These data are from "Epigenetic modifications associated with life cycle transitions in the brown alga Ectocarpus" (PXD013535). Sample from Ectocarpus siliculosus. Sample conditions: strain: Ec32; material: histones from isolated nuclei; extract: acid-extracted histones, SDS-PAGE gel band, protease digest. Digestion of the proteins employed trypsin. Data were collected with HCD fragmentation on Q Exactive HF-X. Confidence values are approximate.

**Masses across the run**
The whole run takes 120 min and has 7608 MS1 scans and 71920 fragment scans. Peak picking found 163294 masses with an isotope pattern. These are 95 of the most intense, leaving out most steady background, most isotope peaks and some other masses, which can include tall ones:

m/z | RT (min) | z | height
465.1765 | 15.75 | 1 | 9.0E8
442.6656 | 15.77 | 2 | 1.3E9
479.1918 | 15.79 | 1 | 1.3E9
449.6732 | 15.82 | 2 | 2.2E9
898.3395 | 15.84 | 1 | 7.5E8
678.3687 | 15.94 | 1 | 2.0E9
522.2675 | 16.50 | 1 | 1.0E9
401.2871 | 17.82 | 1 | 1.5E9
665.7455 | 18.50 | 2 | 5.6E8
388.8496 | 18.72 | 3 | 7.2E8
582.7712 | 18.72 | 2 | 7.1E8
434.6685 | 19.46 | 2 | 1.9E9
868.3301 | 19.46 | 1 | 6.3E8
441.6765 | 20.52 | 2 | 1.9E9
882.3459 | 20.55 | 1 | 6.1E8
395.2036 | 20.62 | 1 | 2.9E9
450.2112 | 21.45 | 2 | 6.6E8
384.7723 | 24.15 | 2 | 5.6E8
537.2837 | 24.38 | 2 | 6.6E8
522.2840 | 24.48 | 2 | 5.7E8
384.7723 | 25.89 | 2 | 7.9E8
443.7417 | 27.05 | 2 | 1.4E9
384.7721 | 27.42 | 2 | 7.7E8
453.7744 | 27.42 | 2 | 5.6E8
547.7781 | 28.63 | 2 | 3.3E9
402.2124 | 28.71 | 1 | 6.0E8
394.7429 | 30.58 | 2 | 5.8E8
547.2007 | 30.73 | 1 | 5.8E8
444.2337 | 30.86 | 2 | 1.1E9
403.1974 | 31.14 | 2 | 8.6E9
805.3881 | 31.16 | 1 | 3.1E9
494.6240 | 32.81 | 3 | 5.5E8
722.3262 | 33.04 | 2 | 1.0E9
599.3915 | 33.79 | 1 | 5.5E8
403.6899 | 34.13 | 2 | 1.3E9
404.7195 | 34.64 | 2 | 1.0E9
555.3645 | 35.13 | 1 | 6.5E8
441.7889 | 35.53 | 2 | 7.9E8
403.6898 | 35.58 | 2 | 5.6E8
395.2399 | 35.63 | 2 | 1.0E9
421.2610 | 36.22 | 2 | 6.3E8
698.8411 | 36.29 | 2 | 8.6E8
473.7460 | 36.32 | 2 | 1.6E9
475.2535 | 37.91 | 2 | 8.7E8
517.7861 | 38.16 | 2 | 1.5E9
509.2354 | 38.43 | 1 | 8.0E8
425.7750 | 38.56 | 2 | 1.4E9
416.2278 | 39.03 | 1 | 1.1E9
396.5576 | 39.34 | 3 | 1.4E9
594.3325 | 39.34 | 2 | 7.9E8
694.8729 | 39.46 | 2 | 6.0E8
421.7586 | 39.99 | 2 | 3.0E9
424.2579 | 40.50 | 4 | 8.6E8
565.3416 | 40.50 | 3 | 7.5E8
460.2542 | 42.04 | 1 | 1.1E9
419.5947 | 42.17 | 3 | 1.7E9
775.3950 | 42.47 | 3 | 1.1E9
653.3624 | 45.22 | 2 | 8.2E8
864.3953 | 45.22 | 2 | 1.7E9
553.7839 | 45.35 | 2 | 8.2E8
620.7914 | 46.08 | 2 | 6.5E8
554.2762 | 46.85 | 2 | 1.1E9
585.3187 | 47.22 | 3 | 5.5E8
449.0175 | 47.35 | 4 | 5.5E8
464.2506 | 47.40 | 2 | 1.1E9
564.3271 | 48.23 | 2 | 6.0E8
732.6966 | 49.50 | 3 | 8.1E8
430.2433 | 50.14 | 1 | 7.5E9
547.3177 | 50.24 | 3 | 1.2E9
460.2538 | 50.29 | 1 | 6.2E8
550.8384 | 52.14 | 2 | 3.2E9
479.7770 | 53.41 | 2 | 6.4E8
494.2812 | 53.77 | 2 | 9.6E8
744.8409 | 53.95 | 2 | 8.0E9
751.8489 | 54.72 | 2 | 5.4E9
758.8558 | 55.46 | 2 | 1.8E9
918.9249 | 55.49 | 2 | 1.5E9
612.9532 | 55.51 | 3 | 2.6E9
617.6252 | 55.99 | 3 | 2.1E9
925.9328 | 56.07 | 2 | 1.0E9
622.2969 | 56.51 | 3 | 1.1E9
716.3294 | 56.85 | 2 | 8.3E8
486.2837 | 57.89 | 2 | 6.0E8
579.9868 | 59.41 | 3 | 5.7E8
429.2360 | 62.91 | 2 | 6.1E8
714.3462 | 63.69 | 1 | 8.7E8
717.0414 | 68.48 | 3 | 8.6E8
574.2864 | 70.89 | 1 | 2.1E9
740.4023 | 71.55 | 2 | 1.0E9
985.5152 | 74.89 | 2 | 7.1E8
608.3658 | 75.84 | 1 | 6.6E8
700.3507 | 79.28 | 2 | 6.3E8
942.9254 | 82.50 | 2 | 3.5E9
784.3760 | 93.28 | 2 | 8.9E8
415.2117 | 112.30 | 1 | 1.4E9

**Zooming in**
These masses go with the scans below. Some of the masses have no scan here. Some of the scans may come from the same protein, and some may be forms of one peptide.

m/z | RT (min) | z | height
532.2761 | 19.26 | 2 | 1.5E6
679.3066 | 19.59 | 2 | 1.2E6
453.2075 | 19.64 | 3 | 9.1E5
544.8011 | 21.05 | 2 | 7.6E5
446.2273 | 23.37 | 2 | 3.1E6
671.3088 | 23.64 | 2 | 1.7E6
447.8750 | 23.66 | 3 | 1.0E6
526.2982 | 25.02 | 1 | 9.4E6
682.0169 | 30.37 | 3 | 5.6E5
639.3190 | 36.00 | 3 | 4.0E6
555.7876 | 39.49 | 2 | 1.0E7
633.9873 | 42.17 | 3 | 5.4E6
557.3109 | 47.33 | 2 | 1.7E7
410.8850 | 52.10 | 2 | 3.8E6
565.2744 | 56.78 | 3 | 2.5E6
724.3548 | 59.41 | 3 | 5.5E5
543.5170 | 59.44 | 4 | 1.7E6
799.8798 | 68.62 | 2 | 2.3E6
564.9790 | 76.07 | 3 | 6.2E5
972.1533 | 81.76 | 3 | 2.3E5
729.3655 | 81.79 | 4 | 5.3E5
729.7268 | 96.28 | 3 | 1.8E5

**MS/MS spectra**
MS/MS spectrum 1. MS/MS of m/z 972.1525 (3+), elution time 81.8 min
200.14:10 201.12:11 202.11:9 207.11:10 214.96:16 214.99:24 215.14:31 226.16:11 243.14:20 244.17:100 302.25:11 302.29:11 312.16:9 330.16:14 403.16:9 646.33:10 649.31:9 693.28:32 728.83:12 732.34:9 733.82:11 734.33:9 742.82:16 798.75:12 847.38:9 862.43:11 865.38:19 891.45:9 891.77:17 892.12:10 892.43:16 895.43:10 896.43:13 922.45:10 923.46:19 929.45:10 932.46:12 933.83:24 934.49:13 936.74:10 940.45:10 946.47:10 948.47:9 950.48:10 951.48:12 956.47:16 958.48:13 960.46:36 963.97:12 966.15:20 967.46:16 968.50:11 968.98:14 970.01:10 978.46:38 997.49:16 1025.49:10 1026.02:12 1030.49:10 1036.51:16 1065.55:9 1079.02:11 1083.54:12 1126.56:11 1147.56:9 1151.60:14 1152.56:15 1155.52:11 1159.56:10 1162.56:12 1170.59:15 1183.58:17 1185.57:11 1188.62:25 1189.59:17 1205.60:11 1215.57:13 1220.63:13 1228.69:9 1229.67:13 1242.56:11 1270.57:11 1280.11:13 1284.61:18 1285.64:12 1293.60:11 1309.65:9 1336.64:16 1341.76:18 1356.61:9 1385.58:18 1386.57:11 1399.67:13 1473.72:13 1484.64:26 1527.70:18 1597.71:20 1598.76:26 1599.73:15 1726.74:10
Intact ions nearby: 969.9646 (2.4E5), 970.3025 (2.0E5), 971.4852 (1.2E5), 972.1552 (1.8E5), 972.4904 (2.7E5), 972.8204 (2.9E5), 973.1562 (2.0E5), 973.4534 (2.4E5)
Assignment: EISPWHDIPLKAGADTFNYIC[Carbamidomethyl]EIPK
Confidence: 0.99
Alternatives: none
Protein: inorganic diphosphatase (IPY, D7FKG7)
Fragment ions: 215.14 = a(2); 226.16 = y(2)-H2O; 243.14 = b(2); 244.17 = y(2); 312.16 = b(3)-H2O; 330.16 = b(3); 403.16 = IC[Carbamidomethyl]E internal; 646.33 = y(5); 732.34 = b(6)-H2O; 847.38 = b(7)-H2O; 865.38 = b(7); 950.48 = a(8); 951.48 = a(8)+i; 960.46 = b(8)-H2O; 966.15 = parent-H2O³⁺; 968.98 = y(17)²⁺; 978.46 = b(8); 1036.51 = y(8); 1126.56 = b(20)-NH3²⁺; 1151.60 = y(20)²⁺; 1170.59 = b(10)-H2O; 1183.58 = y(9); 1188.62 = b(10); 1284.61 = y(10); 1336.64 = y(23)²⁺; 1399.67 = y(11); 1527.70 = y(13); 1598.76 = y(14)

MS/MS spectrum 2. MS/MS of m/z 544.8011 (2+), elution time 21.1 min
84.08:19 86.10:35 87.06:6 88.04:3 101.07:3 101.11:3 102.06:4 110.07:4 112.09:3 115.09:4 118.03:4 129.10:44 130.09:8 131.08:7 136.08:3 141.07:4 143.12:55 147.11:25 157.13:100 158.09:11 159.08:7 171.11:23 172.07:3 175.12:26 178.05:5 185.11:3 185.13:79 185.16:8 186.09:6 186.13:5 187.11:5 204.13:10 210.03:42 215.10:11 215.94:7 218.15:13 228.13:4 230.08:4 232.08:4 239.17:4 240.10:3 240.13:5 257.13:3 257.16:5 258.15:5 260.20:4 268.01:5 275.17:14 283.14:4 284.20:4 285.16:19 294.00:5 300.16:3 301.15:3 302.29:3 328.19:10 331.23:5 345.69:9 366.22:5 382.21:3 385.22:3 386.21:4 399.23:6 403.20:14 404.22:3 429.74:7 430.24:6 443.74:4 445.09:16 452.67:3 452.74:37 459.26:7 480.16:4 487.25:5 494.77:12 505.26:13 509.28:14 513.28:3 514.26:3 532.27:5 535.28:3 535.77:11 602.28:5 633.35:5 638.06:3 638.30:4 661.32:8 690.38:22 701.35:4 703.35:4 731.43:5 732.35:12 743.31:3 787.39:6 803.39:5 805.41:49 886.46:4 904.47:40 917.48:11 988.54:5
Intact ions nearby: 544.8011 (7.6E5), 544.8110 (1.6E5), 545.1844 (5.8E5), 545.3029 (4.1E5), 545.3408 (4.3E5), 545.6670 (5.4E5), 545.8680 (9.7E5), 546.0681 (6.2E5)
Assignment: ALVDGKTEAGK
Confidence: 0.99
Alternatives: none
Protein: inorganic diphosphatase (IPY, D7FKG7)
Fragment ions: 84.08 = immonium K-NH3; 86.10 = immonium L/I; 88.04 = immonium D; 101.11 = immonium K; 102.06 = immonium E; 129.10 = y(1)-H2O; 130.09 = y(1)-NH3; 147.11 = y(1); 157.13 = a(2); 185.13 = b(2); 186.13 = y(2)-H2O; 187.11 = y(2)-NH3; 204.13 = y(2); 215.10 = VD internal; 257.16 = y(3)-H2O; 258.15 = y(3)-NH3; 275.17 = y(3); 284.20 = b(3); 301.15 = DGK internal; 328.19 = LVD internal; 345.69 = y(7)²⁺; 386.21 = y(4)-H2O; 399.23 = b(4); 403.20 = y(8)²⁺; 404.22 = y(4); 443.74 = y(9)-H2O²⁺; 452.74 = y(9)²⁺; 487.25 = y(5)-H2O; 505.26 = y(5); 509.28 = y(10)²⁺; 633.35 = y(6); 690.38 = y(7); 787.39 = y(8)-H2O; 805.41 = y(8); 886.46 = y(9)-H2O; 904.47 = y(9)
Likely also present: GINAAEEQQK [z=2] - 171.11 = b(2); 285.16 = b(3); 661.32 = y(5); 732.35 = y(6); 803.39 = y(7)

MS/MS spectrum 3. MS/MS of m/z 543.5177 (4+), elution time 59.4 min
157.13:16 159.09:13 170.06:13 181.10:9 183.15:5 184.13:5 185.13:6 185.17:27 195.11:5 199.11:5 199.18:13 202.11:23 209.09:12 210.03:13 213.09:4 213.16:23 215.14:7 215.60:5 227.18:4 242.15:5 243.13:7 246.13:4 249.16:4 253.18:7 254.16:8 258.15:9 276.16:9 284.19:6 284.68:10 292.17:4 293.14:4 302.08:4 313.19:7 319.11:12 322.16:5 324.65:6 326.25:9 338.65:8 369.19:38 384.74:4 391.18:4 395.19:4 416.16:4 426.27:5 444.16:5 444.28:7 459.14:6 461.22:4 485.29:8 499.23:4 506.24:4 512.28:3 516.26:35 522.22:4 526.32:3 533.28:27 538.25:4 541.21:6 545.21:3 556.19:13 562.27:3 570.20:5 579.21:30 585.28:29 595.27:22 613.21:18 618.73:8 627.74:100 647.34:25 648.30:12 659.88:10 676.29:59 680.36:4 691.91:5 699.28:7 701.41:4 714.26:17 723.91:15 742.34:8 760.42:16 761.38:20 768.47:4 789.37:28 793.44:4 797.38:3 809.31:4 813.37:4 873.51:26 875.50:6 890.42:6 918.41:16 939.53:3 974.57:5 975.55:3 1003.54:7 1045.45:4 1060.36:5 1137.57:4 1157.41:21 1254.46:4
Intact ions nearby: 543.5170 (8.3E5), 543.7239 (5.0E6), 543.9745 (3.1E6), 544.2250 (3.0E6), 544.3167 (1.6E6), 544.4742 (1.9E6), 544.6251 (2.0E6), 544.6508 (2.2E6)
Assignment: WYKTPDDKPLNAFGFDEK
Confidence: 0.90
Alternatives: none
Protein: inorganic diphosphatase (IPY, D7FKG7)
Fragment ions: 159.09 = immonium W; 258.15 = y(2)-H2O; 276.16 = y(2); 322.16 = a(2); 391.18 = y(3); 461.22 = b(3)-NH3; 538.25 = y(4); 562.27 = b(4)-NH3; 595.27 = y(5); 1137.57 = y(10)

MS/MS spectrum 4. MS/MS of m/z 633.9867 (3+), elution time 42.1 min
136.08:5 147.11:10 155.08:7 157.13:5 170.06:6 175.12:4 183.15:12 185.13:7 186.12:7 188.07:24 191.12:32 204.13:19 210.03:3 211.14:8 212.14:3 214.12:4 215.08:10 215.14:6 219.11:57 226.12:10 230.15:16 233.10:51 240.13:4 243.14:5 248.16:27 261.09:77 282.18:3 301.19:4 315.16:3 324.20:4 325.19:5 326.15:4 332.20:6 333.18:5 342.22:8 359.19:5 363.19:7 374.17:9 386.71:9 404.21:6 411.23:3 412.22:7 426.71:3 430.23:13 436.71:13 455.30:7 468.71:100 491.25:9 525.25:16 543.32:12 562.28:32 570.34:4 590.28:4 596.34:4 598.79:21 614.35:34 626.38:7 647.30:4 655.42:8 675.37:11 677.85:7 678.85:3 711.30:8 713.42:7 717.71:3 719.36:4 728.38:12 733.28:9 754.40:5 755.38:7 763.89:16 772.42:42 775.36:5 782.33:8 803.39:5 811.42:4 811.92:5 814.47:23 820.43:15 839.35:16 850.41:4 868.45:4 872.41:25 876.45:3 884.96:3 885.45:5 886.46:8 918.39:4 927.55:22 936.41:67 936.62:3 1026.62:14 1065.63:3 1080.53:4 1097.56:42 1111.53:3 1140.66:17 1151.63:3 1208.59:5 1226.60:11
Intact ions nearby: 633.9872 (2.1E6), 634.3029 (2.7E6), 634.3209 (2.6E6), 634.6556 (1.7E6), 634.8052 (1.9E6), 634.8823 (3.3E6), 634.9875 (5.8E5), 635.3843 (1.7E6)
Assignment: MEIATKEPNNPIAQDTK
Confidence: 0.99
Alternatives: none
Protein: inorganic diphosphatase (IPY, D7FKG7)
Fragment ions: 147.11 = y(1); 230.15 = y(2)-H2O; 233.10 = a(2); 248.16 = y(2); 261.09 = b(2); 282.18 = PIA internal; 301.19 = ATK internal; 325.19 = NPI internal; 326.15 = PNN internal; 359.19 = TKE internal; 363.19 = y(3); 374.17 = b(3); 386.71 = y(7)²⁺; 430.23 = ATKE internal; 491.25 = y(4); 562.28 = y(5); 675.37 = y(6); 677.85 = y(12)²⁺; 728.38 = y(13)²⁺; 763.89 = y(14)²⁺; 772.42 = y(7); 803.39 = b(7); 811.92 = y(15)-NH3²⁺; 820.43 = y(15)²⁺; 868.45 = y(8)-H2O; 876.45 = y(16)-NH3²⁺; 884.96 = y(16)²⁺; 886.46 = y(8); 1080.53 = y(10)-NH3; 1097.56 = y(10); 1208.59 = y(11)-H2O; 1226.60 = y(11)
Likely also present: KNVITVPIAEGK [z=2] - 204.13 = y(2); 243.14 = b(2); 333.18 = y(3); 342.22 = b(3); 404.21 = y(4); 455.30 = b(4); 614.35 = y(6); 655.42 = b(6); 713.42 = y(7); 814.47 = y(8); 927.55 = y(9); 1026.62 = y(10); 1065.63 = b(10); 1140.66 = y(11)

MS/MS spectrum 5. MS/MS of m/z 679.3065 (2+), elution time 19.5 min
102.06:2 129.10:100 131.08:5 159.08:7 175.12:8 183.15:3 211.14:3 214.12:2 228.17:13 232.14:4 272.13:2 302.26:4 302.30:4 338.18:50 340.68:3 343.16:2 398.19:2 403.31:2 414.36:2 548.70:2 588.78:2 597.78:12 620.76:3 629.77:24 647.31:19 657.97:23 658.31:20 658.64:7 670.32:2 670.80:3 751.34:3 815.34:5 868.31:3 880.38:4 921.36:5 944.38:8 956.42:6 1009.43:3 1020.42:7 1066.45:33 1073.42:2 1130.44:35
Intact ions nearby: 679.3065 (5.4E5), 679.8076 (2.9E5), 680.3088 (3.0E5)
Assignment: VKGEENTM[Oxidation]DYR
Confidence: 0.99
Alternatives: none
Protein: inorganic diphosphatase (IPY, D7FKG7)
Fragment ions: 102.06 = immonium E; 175.12 = y(1); 211.14 = b(2)-NH3; 228.17 = b(2); 338.18 = y(2); 597.78 = y(10)-CH4SO²⁺; 620.76 = y(10)-H2O²⁺; 629.77 = y(10)²⁺; 647.31 = parent-CH4SO²⁺; 670.80 = parent-NH3²⁺; 751.34 = y(6)-CH4SO; 815.34 = y(6); 880.38 = y(7)-CH4SO; 944.38 = y(7); 1020.42 = b(9); 1066.45 = y(9)-CH4SO; 1073.42 = y(8); 1130.44 = y(9)

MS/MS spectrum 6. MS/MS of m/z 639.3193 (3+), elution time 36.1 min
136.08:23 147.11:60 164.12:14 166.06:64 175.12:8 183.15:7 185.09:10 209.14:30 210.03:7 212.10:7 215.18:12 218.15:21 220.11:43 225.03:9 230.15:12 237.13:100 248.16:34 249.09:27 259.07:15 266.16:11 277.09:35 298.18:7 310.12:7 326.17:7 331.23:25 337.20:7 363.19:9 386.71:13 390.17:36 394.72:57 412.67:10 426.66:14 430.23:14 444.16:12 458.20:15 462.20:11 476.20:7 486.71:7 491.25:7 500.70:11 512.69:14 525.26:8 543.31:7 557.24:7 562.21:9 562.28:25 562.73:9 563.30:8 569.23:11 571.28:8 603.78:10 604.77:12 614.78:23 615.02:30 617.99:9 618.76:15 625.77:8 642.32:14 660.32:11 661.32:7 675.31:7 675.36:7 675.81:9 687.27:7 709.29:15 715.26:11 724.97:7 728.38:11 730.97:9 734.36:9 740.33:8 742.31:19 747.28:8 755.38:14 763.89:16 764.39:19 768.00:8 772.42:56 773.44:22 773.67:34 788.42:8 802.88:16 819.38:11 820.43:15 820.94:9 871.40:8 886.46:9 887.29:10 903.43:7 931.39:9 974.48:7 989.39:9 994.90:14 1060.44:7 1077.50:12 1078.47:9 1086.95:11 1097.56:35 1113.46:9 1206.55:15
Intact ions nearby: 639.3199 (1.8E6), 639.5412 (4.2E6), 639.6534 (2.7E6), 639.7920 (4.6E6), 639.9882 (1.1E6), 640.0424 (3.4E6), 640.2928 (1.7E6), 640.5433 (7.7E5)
Against scan 4, this peptide measures about 16.00 Da heavier. Recurring here: that scan's y(6), y(7), y(7)²⁺, y(8), y(10), y(13)²⁺, y(14)²⁺ and y(15)²⁺. Shifted by that mass: that scan's b(2) to 277.09, b(3) to 390.17.
Assignment: M[Oxidation]EIATKEPNNPIAQDTK
Confidence: 0.99
Alternatives: none
Protein: inorganic diphosphatase (IPY, D7FKG7)
Fragment ions: 147.11 = y(1); 230.15 = y(2)-H2O; 248.16 = y(2); 249.09 = a(2); 259.07 = b(2)-H2O; 277.09 = b(2); 326.17 = b(3)-CH4SO; 363.19 = y(3); 386.71 = y(7)²⁺; 390.17 = b(3); 430.23 = ATKE internal; 491.25 = y(4); 525.26 = PIAQD internal; 562.28 = y(5); 617.99 = parent-CH4SO³⁺; 675.36 = y(6); 728.38 = y(13)²⁺; 755.38 = y(7)-NH3; 763.89 = y(14)²⁺; 764.39 = y(14)²⁺+i; 772.42 = y(7); 820.43 = y(15)²⁺; 886.46 = y(8); 1097.56 = y(10)

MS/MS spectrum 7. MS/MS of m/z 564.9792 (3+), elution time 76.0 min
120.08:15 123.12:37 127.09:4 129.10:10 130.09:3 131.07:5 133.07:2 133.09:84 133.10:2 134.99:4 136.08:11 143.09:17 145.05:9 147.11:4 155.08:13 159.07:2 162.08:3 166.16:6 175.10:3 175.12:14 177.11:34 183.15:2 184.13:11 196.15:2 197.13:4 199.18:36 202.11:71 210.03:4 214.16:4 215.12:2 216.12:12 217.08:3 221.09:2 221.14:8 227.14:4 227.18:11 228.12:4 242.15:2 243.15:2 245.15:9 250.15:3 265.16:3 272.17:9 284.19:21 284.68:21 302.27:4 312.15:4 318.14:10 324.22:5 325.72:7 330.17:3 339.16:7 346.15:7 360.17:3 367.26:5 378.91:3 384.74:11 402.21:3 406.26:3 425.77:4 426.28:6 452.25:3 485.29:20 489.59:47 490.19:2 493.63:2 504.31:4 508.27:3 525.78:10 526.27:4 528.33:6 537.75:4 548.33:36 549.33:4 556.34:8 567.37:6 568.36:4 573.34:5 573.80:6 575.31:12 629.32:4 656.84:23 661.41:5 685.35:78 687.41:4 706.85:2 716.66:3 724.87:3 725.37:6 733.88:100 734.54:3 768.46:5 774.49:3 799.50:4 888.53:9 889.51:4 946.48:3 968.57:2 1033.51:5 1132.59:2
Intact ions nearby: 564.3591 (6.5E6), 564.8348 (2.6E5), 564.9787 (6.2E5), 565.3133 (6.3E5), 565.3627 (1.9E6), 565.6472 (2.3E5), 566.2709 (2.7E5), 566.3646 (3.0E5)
Assignment: LLPGYVSGIREWFR
Confidence: 0.99
Alternatives: none
Protein: inorganic diphosphatase (IPY, D7FKG7)
Fragment ions: 120.08 = immonium F; 136.08 = immonium Y; 175.12 = y(1); 199.18 = a(2); 227.18 = b(2); 318.14 = PGY internal; 489.59 = y(12)³⁺; 508.27 = y(3); 525.78 = y(8)²⁺; 575.31 = y(9)²⁺; 656.84 = y(10)²⁺; 685.35 = y(11)²⁺; 724.87 = y(12)-H2O²⁺; 725.37 = y(12)-NH3²⁺; 733.88 = y(12)²⁺; 946.48 = y(7)-NH3; 1033.51 = y(8)-NH3; 1132.59 = y(9)-NH3

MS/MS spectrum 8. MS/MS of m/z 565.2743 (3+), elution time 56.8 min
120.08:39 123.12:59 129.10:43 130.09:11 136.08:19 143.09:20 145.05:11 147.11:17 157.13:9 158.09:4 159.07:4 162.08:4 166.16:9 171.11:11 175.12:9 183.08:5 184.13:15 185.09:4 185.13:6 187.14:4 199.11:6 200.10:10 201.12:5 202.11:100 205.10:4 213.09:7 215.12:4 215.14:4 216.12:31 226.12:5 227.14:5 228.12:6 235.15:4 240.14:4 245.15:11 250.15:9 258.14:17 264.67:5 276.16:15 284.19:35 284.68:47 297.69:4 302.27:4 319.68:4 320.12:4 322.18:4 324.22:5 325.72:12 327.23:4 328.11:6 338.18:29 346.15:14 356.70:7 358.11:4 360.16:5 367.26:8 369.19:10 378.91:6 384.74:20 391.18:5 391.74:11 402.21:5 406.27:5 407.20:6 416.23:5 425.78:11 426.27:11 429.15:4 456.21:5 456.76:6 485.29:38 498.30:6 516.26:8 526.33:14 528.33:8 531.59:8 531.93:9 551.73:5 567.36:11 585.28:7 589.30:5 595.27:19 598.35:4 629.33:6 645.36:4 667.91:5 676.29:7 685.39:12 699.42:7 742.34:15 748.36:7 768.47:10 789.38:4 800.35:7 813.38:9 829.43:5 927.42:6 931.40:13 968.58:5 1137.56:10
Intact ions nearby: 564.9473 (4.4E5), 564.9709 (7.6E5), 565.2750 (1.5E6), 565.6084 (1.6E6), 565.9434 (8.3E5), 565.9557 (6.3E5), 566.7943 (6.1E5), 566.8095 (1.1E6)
Relative to scan 3, this peptide measures about 477.24 Da lighter. The peaks in common include that scan's y(2), y(3), y(5) and y(10).
Assignment: TPDDKPLNAFGFDEK
Confidence: 0.99
Alternatives: none
Protein: inorganic diphosphatase (IPY, D7FKG7)
Fragment ions: 120.08 = immonium F; 129.10 = y(1)-H2O; 130.09 = y(1)-NH3; 147.11 = y(1); 171.11 = a(2); 199.11 = b(2); 258.14 = y(2)-H2O; 276.16 = y(2); 391.18 = y(3); 407.20 = y(7)²⁺; 531.59 = y(14)³⁺; 531.93 = y(14)³⁺+i; 595.27 = y(5); 742.34 = y(6); 748.36 = y(13)²⁺; 813.38 = y(7); 927.42 = y(8); 1137.56 = y(10)

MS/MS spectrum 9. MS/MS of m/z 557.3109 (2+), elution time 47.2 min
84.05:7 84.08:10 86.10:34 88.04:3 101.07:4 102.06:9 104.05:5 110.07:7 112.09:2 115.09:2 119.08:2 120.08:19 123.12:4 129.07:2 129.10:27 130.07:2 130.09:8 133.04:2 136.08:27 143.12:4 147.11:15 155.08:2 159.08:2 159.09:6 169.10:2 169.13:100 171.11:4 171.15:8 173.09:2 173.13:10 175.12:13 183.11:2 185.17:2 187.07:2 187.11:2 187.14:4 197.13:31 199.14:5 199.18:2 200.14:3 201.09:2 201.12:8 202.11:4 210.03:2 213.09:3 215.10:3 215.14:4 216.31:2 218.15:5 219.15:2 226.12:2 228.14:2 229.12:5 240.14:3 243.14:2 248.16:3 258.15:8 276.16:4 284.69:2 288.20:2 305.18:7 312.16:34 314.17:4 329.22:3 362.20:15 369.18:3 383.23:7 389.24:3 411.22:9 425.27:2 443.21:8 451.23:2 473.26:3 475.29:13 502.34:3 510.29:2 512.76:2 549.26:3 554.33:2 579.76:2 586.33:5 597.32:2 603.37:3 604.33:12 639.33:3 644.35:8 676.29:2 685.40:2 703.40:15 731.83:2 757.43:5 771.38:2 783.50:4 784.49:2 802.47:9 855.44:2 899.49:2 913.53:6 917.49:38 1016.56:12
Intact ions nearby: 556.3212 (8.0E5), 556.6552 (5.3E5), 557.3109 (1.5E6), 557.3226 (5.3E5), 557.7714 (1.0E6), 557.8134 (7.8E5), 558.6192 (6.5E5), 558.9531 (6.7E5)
Assignment: PVDVVEIGSAK
Confidence: 0.99
Alternatives: none
Protein: inorganic diphosphatase (IPY, D7FKG7)
Fragment ions: 84.05 = immonium E-H2O; 84.08 = immonium K-NH3; 86.10 = immonium L/I; 88.04 = immonium D; 102.06 = immonium E; 129.10 = y(1)-H2O; 130.09 = y(1)-NH3; 143.12 = IG-CO internal; 147.11 = y(1); 159.08 = SA internal; 169.13 = a(2); 171.11 = IG internal; 171.15 = VV-CO internal; 187.11 = VD-CO internal; 197.13 = b(2); 199.14 = VV internal; 200.14 = y(2)-H2O; 201.12 = y(2)-NH3; 215.10 = VD internal; 215.14 = EI-CO internal; 218.15 = y(2); 229.12 = VE internal; 240.14 = IGS-H2O internal; 243.14 = EI internal; 258.15 = IGS internal; 305.18 = y(3); 312.16 = b(3); 314.17 = VDV internal; 362.20 = y(4); 383.23 = a(4); 411.22 = b(4); 443.21 = DVVE internal; 475.29 = y(5); 510.29 = b(5); 586.33 = y(6)-H2O; 604.33 = y(6); 639.33 = b(6); 703.40 = y(7); 802.47 = y(8); 899.49 = y(9)-H2O; 917.49 = y(9); 1016.56 = y(10)

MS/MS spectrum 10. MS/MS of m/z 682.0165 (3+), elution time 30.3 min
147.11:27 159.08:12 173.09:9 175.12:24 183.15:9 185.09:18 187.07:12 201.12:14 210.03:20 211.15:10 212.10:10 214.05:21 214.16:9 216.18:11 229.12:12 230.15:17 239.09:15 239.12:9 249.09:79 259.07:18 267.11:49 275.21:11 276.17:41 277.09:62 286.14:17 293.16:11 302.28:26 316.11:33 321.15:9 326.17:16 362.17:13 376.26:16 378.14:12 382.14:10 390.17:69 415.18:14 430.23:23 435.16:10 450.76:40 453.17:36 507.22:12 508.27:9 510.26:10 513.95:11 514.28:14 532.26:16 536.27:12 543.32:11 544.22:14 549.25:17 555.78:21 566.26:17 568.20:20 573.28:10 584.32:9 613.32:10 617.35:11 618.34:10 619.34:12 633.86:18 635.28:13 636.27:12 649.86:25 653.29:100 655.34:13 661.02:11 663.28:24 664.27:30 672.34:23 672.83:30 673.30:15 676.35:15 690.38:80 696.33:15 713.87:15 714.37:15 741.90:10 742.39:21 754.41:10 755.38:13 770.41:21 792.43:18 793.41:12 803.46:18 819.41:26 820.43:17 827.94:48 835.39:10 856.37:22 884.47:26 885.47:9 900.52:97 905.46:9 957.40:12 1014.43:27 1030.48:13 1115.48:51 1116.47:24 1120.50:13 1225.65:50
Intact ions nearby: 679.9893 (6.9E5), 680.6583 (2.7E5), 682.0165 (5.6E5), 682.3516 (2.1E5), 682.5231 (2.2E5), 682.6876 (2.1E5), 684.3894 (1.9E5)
Compared with scan 6, this peptide measures about 128.09 Da heavier. Recurring here: that scan's b(2), b(3) and y(1). Shifted by that mass: scan 6's y(2) to 376.26 (y(3) here), y(4) to 619.34 (y(5) here), y(5) to 690.38 (y(6) here), y(6) to 803.46 (y(7) here), y(7) to 900.52 (y(8) here).
Assignment: M[Oxidation]EIATKEPNNPIAQDTKK
Confidence: 0.99
Alternatives: none
Protein: inorganic diphosphatase (IPY, D7FKG7)
Fragment ions: 147.11 = y(1); 249.09 = a(2); 259.07 = b(2)-H2O; 275.21 = y(2); 277.09 = b(2); 326.17 = b(3)-CH4SO; 362.17 = a(3); 376.26 = y(3); 390.17 = b(3); 430.23 = ATKE internal; 450.76 = y(8)²⁺; 613.32 = y(11)²⁺; 619.34 = y(5); 672.34 = b(6)-H2O; 676.35 = parent-NH3³⁺; 690.38 = y(6); 741.90 = y(13)²⁺; 792.43 = y(14)²⁺; 803.46 = y(7); 827.94 = y(15)²⁺; 884.47 = y(16)²⁺; 900.52 = y(8); 1030.48 = b(9); 1225.65 = y(11)

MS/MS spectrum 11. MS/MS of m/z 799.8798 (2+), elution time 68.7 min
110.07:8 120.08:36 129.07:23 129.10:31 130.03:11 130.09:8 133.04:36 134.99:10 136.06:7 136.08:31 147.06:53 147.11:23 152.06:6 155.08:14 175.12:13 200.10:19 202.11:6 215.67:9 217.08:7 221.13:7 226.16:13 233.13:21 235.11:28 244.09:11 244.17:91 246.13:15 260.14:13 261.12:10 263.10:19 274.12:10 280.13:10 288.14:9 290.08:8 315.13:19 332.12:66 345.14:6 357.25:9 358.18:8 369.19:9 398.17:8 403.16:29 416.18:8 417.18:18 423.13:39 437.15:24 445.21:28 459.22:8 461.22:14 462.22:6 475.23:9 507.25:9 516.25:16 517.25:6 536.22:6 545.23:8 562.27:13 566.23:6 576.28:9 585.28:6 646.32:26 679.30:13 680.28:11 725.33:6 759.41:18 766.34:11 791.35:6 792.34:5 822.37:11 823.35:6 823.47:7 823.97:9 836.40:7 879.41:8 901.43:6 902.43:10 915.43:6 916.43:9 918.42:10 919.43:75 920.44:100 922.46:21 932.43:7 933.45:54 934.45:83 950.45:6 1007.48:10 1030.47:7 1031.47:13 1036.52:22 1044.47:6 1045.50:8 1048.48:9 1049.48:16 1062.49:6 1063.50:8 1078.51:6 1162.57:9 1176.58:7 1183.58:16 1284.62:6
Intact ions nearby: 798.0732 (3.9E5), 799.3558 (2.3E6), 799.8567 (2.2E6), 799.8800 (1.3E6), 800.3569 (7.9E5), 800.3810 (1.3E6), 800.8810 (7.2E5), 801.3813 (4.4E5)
Against scan 1, the neutral mass is about 1315.69 Da lighter. Recurring here: scan 1's y(2), y(5), y(8), y(9) and y(10).
Assignment: AGADTFNYIC[Carbamidomethyl]EIPK
Confidence: 0.99
Alternatives: none
Protein: inorganic diphosphatase (IPY, D7FKG7)
Fragment ions: 120.08 = immonium F; 129.07 = b(2); 129.10 = y(1)-H2O; 130.09 = y(1)-NH3; 133.04 = immonium C(cam); 136.08 = immonium Y; 147.11 = y(1); 200.10 = b(3); 226.16 = y(2)-H2O; 244.09 = GAD internal; 244.17 = y(2); 315.13 = b(4); 345.14 = GADT internal; 357.25 = y(3); 398.17 = b(5)-H2O; 403.16 = IC[Carbamidomethyl]E internal; 516.25 = IC[Carbamidomethyl]EI internal; 545.23 = b(6)-H2O; 566.23 = YIC[Carbamidomethyl]E internal; 646.32 = y(5); 759.41 = y(6); 1036.52 = y(8); 1183.58 = y(9); 1284.62 = y(10)

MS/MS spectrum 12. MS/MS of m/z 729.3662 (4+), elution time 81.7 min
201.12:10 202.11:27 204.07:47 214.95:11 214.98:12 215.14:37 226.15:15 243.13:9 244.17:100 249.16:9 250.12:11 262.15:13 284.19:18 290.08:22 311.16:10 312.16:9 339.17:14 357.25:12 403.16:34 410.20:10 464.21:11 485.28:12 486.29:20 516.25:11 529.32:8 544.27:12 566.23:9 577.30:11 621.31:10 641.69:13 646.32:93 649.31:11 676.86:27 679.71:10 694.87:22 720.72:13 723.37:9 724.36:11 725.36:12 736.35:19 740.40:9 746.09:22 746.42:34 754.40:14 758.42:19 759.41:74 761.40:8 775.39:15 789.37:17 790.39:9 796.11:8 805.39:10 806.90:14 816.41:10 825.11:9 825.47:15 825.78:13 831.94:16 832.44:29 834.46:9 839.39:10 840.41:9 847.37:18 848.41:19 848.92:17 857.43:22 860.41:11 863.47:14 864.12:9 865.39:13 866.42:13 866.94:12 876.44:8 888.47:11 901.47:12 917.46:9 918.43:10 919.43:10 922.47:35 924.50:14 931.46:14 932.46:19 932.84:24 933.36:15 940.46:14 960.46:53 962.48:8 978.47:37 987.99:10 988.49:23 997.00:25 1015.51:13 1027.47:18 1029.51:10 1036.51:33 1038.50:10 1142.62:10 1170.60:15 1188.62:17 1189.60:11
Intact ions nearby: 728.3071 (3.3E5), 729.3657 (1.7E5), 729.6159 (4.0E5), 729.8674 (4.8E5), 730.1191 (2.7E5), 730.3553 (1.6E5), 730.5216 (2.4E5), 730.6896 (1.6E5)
The same neutral mass as scan 1, in a different charge state and at about the same time. The peaks in common include scan 1's b(2), b(7), b(8), b(10), y(2), y(5) and y(8).
Assignment: EISPWHDIPLKAGADTFNYIC[Carbamidomethyl]EIPK
Confidence: 0.99
Alternatives: none
Protein: inorganic diphosphatase (IPY, D7FKG7)
Fragment ions: 215.14 = a(2); 226.15 = y(2)-H2O; 243.13 = b(2); 244.17 = y(2); 312.16 = b(3)-H2O; 357.25 = y(3); 403.16 = IC[Carbamidomethyl]E internal; 486.29 = y(4); 544.27 = b(15)³⁺; 566.23 = YIC[Carbamidomethyl]E internal; 646.32 = y(5); 649.31 = PWHDI internal; 759.41 = y(6); 806.90 = b(15)-H2O²⁺; 847.37 = b(7)-H2O; 857.43 = b(16)-H2O²⁺; 865.39 = b(7); 922.47 = y(7); 931.46 = b(17)-NH3²⁺; 960.46 = b(8)-H2O; 978.47 = b(8); 987.99 = b(18)-H2O²⁺; 988.49 = b(18)-NH3²⁺; 997.00 = b(18)²⁺; 1036.51 = y(8); 1170.60 = b(10)-H2O; 1188.62 = b(10)
Likely also present: GVIGYTEEPLVSTDFISDSR [z=3] - 262.15 = y(2); 464.21 = y(4); 577.30 = y(5); 724.36 = y(6); 839.39 = y(7); 1027.47 = y(9)

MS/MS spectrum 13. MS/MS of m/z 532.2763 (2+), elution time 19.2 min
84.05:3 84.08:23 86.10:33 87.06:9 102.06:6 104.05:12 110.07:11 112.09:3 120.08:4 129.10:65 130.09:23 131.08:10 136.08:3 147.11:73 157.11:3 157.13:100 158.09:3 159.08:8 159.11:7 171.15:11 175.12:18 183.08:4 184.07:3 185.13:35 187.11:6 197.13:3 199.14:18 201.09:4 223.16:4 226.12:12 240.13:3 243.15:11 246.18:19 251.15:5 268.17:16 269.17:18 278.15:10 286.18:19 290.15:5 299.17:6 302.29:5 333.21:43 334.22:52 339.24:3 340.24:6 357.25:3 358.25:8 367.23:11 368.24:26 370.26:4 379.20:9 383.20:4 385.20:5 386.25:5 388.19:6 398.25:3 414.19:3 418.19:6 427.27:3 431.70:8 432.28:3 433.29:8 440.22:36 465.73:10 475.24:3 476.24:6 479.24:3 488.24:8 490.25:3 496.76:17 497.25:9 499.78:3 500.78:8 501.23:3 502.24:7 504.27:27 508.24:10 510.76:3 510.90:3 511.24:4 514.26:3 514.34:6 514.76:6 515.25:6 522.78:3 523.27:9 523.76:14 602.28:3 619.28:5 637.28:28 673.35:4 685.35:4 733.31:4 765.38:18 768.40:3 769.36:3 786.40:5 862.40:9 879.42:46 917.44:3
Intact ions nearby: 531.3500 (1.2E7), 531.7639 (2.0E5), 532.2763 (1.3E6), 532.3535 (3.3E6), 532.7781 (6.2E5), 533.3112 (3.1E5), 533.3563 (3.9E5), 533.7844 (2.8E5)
Assignment: ALNKEETMK
Confidence: 0.99
Alternatives: none
Protein: inorganic diphosphatase (IPY, D7FKG7)
Fragment ions: 84.05 = immonium E-H2O; 84.08 = immonium K-NH3; 86.10 = immonium L/I; 87.06 = immonium N; 102.06 = immonium E; 104.05 = immonium M; 129.10 = y(1)-H2O; 130.09 = y(1)-NH3; 147.11 = y(1); 157.13 = a(2); 185.13 = b(2); 243.15 = NK internal; 278.15 = y(2); 299.17 = b(3); 379.20 = y(3); 383.20 = y(6)²⁺; 385.20 = b(7)-NH3²⁺; 427.27 = b(4); 431.70 = y(7)-NH3²⁺; 440.22 = y(7)²⁺; 488.24 = y(8)-NH3²⁺; 496.76 = y(8)²⁺; 501.23 = NKEE internal; 508.24 = y(4); 523.27 = parent-H2O²⁺; 523.76 = parent-NH3²⁺; 619.28 = y(5)-H2O; 637.28 = y(5); 685.35 = b(6); 765.38 = y(6); 768.40 = b(7)-H2O; 769.36 = b(7)-NH3; 786.40 = b(7); 862.40 = y(7)-NH3; 879.42 = y(7); 917.44 = b(8)

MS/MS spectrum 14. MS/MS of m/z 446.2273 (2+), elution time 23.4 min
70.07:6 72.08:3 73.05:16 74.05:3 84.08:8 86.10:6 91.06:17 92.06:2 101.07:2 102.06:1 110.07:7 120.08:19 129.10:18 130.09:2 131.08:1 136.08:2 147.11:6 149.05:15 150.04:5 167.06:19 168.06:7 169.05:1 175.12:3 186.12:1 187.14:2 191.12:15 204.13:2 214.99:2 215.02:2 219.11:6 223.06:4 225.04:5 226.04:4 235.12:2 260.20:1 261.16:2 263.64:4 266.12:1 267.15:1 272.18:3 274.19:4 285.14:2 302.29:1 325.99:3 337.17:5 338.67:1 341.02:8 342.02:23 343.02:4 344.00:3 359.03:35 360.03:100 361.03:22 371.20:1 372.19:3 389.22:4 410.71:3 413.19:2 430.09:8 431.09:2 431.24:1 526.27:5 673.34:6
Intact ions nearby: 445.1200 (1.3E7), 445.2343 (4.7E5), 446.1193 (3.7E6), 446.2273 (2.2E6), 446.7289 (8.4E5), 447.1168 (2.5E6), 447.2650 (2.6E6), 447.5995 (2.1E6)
Assignment: AFFHQGGK
Confidence: 0.99
Alternatives: none
Protein: inorganic diphosphatase (IPY, D7FKG7)
Fragment ions: 84.08 = immonium K-NH3; 101.07 = immonium Q; 110.07 = immonium H; 120.08 = immonium F; 129.10 = y(1)-H2O; 130.09 = y(1)-NH3; 147.11 = y(1); 186.12 = y(2)-H2O; 191.12 = a(2); 204.13 = y(2); 219.11 = b(2); 261.16 = y(3); 263.64 = y(5)²⁺; 337.17 = y(6)²⁺; 371.20 = y(4)-H2O; 372.19 = y(4)-NH3; 389.22 = y(4); 410.71 = y(7)²⁺; 526.27 = y(5); 673.34 = y(6)

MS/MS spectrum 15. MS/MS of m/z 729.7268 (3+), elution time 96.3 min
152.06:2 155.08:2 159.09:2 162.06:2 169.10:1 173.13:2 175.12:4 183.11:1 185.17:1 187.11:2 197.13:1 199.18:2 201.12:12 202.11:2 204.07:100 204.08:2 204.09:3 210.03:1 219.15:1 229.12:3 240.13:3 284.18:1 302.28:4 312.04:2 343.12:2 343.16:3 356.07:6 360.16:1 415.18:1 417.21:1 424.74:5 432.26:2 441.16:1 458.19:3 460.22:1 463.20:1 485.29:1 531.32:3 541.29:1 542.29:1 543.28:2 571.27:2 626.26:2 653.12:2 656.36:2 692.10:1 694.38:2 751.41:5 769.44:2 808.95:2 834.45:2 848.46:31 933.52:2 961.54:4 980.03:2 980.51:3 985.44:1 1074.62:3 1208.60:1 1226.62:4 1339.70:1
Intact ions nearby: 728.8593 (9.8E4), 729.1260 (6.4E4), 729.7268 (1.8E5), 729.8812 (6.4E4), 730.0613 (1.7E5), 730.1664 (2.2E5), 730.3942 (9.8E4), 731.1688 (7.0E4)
Assignment: DLNDIADVEKLLPGYVSGIR
Confidence: 0.99
Alternatives: none
Protein: inorganic diphosphatase (IPY, D7FKG7)
Fragment ions: 175.12 = y(1); 201.12 = a(2); 229.12 = b(2); 343.16 = b(3); 417.21 = PGYV internal; 424.74 = y(8)²⁺; 432.26 = y(4); 441.16 = b(4)-NH3; 458.19 = b(4); 531.32 = y(5); 543.28 = a(5); 571.27 = b(5); 694.38 = y(6); 751.41 = y(7); 808.95 = y(15)²⁺; 848.46 = y(8); 961.54 = y(9); 980.03 = y(18)²⁺; 985.44 = b(9); 1074.62 = y(10); 1208.60 = b(11)-H2O; 1226.62 = b(11); 1339.70 = b(12)

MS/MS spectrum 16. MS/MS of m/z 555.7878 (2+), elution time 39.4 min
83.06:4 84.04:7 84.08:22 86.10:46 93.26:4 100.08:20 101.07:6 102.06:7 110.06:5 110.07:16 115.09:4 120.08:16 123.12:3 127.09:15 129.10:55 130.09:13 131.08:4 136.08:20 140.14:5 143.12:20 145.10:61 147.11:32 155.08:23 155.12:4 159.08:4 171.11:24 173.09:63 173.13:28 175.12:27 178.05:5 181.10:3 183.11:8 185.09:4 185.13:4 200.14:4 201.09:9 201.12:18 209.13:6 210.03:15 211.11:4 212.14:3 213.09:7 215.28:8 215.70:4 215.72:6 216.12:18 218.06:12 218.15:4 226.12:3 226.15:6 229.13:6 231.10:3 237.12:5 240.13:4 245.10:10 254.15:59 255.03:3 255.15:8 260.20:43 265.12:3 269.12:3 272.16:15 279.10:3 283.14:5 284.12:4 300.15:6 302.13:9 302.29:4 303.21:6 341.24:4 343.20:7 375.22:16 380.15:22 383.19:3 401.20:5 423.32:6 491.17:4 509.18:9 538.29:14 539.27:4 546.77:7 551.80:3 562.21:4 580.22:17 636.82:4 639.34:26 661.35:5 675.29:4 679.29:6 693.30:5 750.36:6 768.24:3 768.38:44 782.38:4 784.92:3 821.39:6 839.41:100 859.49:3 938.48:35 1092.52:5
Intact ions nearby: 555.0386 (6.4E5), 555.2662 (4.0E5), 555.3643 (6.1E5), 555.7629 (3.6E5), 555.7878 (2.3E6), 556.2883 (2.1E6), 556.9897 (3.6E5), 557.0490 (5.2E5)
Assignment: ATVAETYDIK
Confidence: 0.99
Alternatives: none
Protein: inorganic diphosphatase (IPY, D7FKG7)
Fragment ions: 84.04 = immonium E-H2O; 84.08 = immonium K-NH3; 86.10 = immonium L/I; 102.06 = immonium E; 129.10 = y(1)-H2O; 130.09 = y(1)-NH3; 136.08 = immonium Y; 143.12 = VA-CO internal; 145.10 = a(2); 147.11 = y(1); 155.08 = b(2)-H2O; 171.11 = VA internal; 173.09 = b(2); 173.13 = TV-CO internal; 183.11 = TV-H2O internal; 201.09 = AE internal; 201.12 = TV internal; 213.09 = ET-H2O internal; 231.10 = ET internal; 237.12 = TY-CO internal; 254.15 = b(3)-H2O; 260.20 = y(2); 265.12 = TY internal; 272.16 = b(3); 279.10 = YD internal; 284.12 = AET-H2O internal; 300.15 = VAE internal; 302.13 = AET internal; 343.20 = b(4); 375.22 = y(3); 380.15 = TYD internal; 401.20 = TVAE internal; 509.18 = ETYD internal; 538.29 = y(4); 639.34 = y(5); 750.36 = y(6)-H2O; 768.38 = y(6); 821.39 = y(7)-H2O; 839.41 = y(7); 938.48 = y(8)

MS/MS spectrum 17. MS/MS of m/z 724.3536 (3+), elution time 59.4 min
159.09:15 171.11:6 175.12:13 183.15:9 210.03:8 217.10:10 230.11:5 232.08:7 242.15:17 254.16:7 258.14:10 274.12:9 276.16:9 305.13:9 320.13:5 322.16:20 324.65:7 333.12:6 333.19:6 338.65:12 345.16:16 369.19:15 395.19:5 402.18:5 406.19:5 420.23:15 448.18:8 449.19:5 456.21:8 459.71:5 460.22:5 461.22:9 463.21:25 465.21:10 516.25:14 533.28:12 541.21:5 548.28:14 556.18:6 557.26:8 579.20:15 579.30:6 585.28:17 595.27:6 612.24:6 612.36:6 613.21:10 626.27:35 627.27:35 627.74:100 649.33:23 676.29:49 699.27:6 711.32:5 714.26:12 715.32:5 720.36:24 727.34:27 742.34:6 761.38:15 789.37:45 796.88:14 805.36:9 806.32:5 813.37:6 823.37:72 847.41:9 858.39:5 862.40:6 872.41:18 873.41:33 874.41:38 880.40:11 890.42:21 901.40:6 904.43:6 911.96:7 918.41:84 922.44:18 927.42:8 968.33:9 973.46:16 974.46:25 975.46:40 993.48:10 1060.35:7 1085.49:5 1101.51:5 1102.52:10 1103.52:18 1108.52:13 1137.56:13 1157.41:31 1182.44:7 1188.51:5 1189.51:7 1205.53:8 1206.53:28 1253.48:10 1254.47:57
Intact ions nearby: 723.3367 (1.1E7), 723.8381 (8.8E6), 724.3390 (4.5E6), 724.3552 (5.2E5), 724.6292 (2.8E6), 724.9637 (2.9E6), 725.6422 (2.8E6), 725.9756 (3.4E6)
Same neutral mass as scan 3, in a different charge state and at about the same time. Recurring here: scan 3's y(2), y(5) and y(10).
Assignment: WYKTPDDKPLNAFGFDEK
Confidence: 0.90
Alternatives: none
Protein: inorganic diphosphatase (IPY, D7FKG7)
Fragment ions: 159.09 = immonium W; 258.14 = y(2)-H2O; 276.16 = y(2); 322.16 = a(2); 461.22 = b(3)-NH3; 579.30 = b(4); 595.27 = y(5); 742.34 = y(6); 796.88 = y(14)²⁺; 813.37 = y(7); 847.41 = y(15)²⁺; 927.42 = y(8); 1137.56 = y(10)

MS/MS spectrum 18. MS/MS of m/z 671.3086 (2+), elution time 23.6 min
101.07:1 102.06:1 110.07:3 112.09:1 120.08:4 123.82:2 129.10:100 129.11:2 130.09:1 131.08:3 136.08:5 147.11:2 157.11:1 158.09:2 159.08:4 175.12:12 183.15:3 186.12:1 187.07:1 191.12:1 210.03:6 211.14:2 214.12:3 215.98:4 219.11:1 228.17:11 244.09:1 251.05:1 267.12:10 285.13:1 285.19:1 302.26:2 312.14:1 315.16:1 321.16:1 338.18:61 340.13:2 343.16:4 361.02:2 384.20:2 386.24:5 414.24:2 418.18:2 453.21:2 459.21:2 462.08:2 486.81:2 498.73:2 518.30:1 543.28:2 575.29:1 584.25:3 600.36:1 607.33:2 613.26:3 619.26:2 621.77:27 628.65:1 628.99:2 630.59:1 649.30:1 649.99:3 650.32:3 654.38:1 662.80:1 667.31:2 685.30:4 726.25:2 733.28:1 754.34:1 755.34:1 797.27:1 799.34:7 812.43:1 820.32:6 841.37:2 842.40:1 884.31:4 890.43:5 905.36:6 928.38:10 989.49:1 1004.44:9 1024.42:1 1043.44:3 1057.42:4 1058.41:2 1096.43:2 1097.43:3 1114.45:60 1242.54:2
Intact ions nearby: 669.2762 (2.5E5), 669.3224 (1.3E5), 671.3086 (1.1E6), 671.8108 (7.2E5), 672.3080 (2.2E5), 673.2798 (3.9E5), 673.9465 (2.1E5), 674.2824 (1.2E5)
Against scan 5, the neutral mass is about 16.00 Da lighter. The peaks in common include that scan's b(2), y(1) and y(2). Shifted by that mass: scan 5's b(9) to 1004.44, y(6) to 799.34, y(7) to 928.38, y(8) to 1057.42, y(9) to 1114.45.
Assignment: VKGEENTMDYR
Confidence: 0.99
Alternatives: none
Protein: inorganic diphosphatase (IPY, D7FKG7)
Fragment ions: 102.06 = immonium E; 112.09 = immonium R-NH3; 136.08 = immonium Y; 157.11 = y(1)-H2O; 158.09 = y(1)-NH3; 159.08 = GE-CO internal; 175.12 = y(1); 186.12 = KG internal; 187.07 = GE internal; 211.14 = b(2)-NH3; 228.17 = b(2); 244.09 = EN internal; 285.19 = b(3); 315.16 = KGE internal; 321.16 = y(2)-NH3; 338.18 = y(2); 386.24 = a(4); 414.24 = b(4); 453.21 = y(3); 543.28 = b(5); 584.25 = y(4); 613.26 = y(10)-NH3²⁺; 621.77 = y(10)²⁺; 662.80 = parent-NH3²⁺; 685.30 = y(5); 799.34 = y(6); 928.38 = y(7); 1004.44 = b(9); 1057.42 = y(8); 1096.43 = y(9)-H2O; 1097.43 = y(9)-NH3; 1114.45 = y(9); 1242.54 = y(10)

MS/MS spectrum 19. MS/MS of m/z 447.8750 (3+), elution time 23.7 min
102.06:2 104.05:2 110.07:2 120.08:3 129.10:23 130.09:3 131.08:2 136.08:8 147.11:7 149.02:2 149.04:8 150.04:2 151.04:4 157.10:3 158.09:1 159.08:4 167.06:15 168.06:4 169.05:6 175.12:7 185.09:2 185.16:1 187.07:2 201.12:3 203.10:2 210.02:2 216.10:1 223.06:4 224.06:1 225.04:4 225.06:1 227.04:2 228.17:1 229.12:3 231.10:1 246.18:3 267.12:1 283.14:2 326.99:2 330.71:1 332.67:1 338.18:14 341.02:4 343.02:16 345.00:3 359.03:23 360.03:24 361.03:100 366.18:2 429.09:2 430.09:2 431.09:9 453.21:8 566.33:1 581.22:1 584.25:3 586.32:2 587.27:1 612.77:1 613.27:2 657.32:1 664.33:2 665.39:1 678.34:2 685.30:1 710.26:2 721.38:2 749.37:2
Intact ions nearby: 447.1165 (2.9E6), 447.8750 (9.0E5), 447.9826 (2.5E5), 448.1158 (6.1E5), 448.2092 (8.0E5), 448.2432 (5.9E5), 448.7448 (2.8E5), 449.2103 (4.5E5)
The same neutral mass as scan 18, in a different charge state and at about the same time. The peaks in common include scan 18's b(2), y(1), y(2), y(3), y(4) and y(5).
Assignment: VKGEENTMDYR
Confidence: 0.90
Alternatives: none
Protein: inorganic diphosphatase (IPY, D7FKG7)
Fragment ions: 102.06 = immonium E; 104.05 = immonium M; 136.08 = immonium Y; 158.09 = y(1)-NH3; 175.12 = y(1); 228.17 = b(2); 338.18 = y(2); 453.21 = y(3); 584.25 = y(4); 612.77 = y(10)-H2O²⁺; 613.27 = y(10)-NH3²⁺; 657.32 = b(6); 685.30 = y(5)

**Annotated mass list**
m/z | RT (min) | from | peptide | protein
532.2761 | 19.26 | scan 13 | ALNKEETMK | IPY
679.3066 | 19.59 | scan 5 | VKGEENTM[Oxidation]DYR | IPY
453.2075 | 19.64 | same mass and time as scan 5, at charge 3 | VKGEENTM[Oxidation]DYR | IPY
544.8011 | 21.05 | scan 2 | ALVDGKTEAGK | IPY
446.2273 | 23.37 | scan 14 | AFFHQGGK | IPY
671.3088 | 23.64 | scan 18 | VKGEENTMDYR | IPY
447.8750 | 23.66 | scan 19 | VKGEENTMDYR | IPY
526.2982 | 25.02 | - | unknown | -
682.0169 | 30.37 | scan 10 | M[Oxidation]EIATKEPNNPIAQDTKK | IPY
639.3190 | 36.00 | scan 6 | M[Oxidation]EIATKEPNNPIAQDTK | IPY
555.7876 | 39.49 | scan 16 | ATVAETYDIK | IPY
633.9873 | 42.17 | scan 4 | MEIATKEPNNPIAQDTK | IPY
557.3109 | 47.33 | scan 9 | PVDVVEIGSAK | IPY
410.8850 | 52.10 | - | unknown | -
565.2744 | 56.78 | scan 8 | TPDDKPLNAFGFDEK | IPY
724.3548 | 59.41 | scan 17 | WYKTPDDKPLNAFGFDEK | IPY
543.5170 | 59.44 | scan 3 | WYKTPDDKPLNAFGFDEK | IPY
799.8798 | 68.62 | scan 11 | AGADTFNYIC[Carbamidomethyl]EIPK | IPY
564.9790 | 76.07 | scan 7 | LLPGYVSGIREWFR | IPY
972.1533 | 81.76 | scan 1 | EISPWHDIPLKAGADTFNYIC[Carbamidomethyl]EIPK | IPY
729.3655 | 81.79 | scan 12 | EISPWHDIPLKAGADTFNYIC[Carbamidomethyl]EIPK | IPY
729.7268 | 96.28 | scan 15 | DLNDIADVEKLLPGYVSGIR | IPY

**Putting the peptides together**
- Scans 1, 2, 3, 4, 5, 6, 7, 8, 9, 10, 11, 12, 13, 14, 15, 16, 17, 18 and 19: 14 peptides of inorganic diphosphatase (IPY, D7FKG7). These scans cover residues 49-102, 108-125, 164-174, 213-263 and 274-284 of its 288 residues.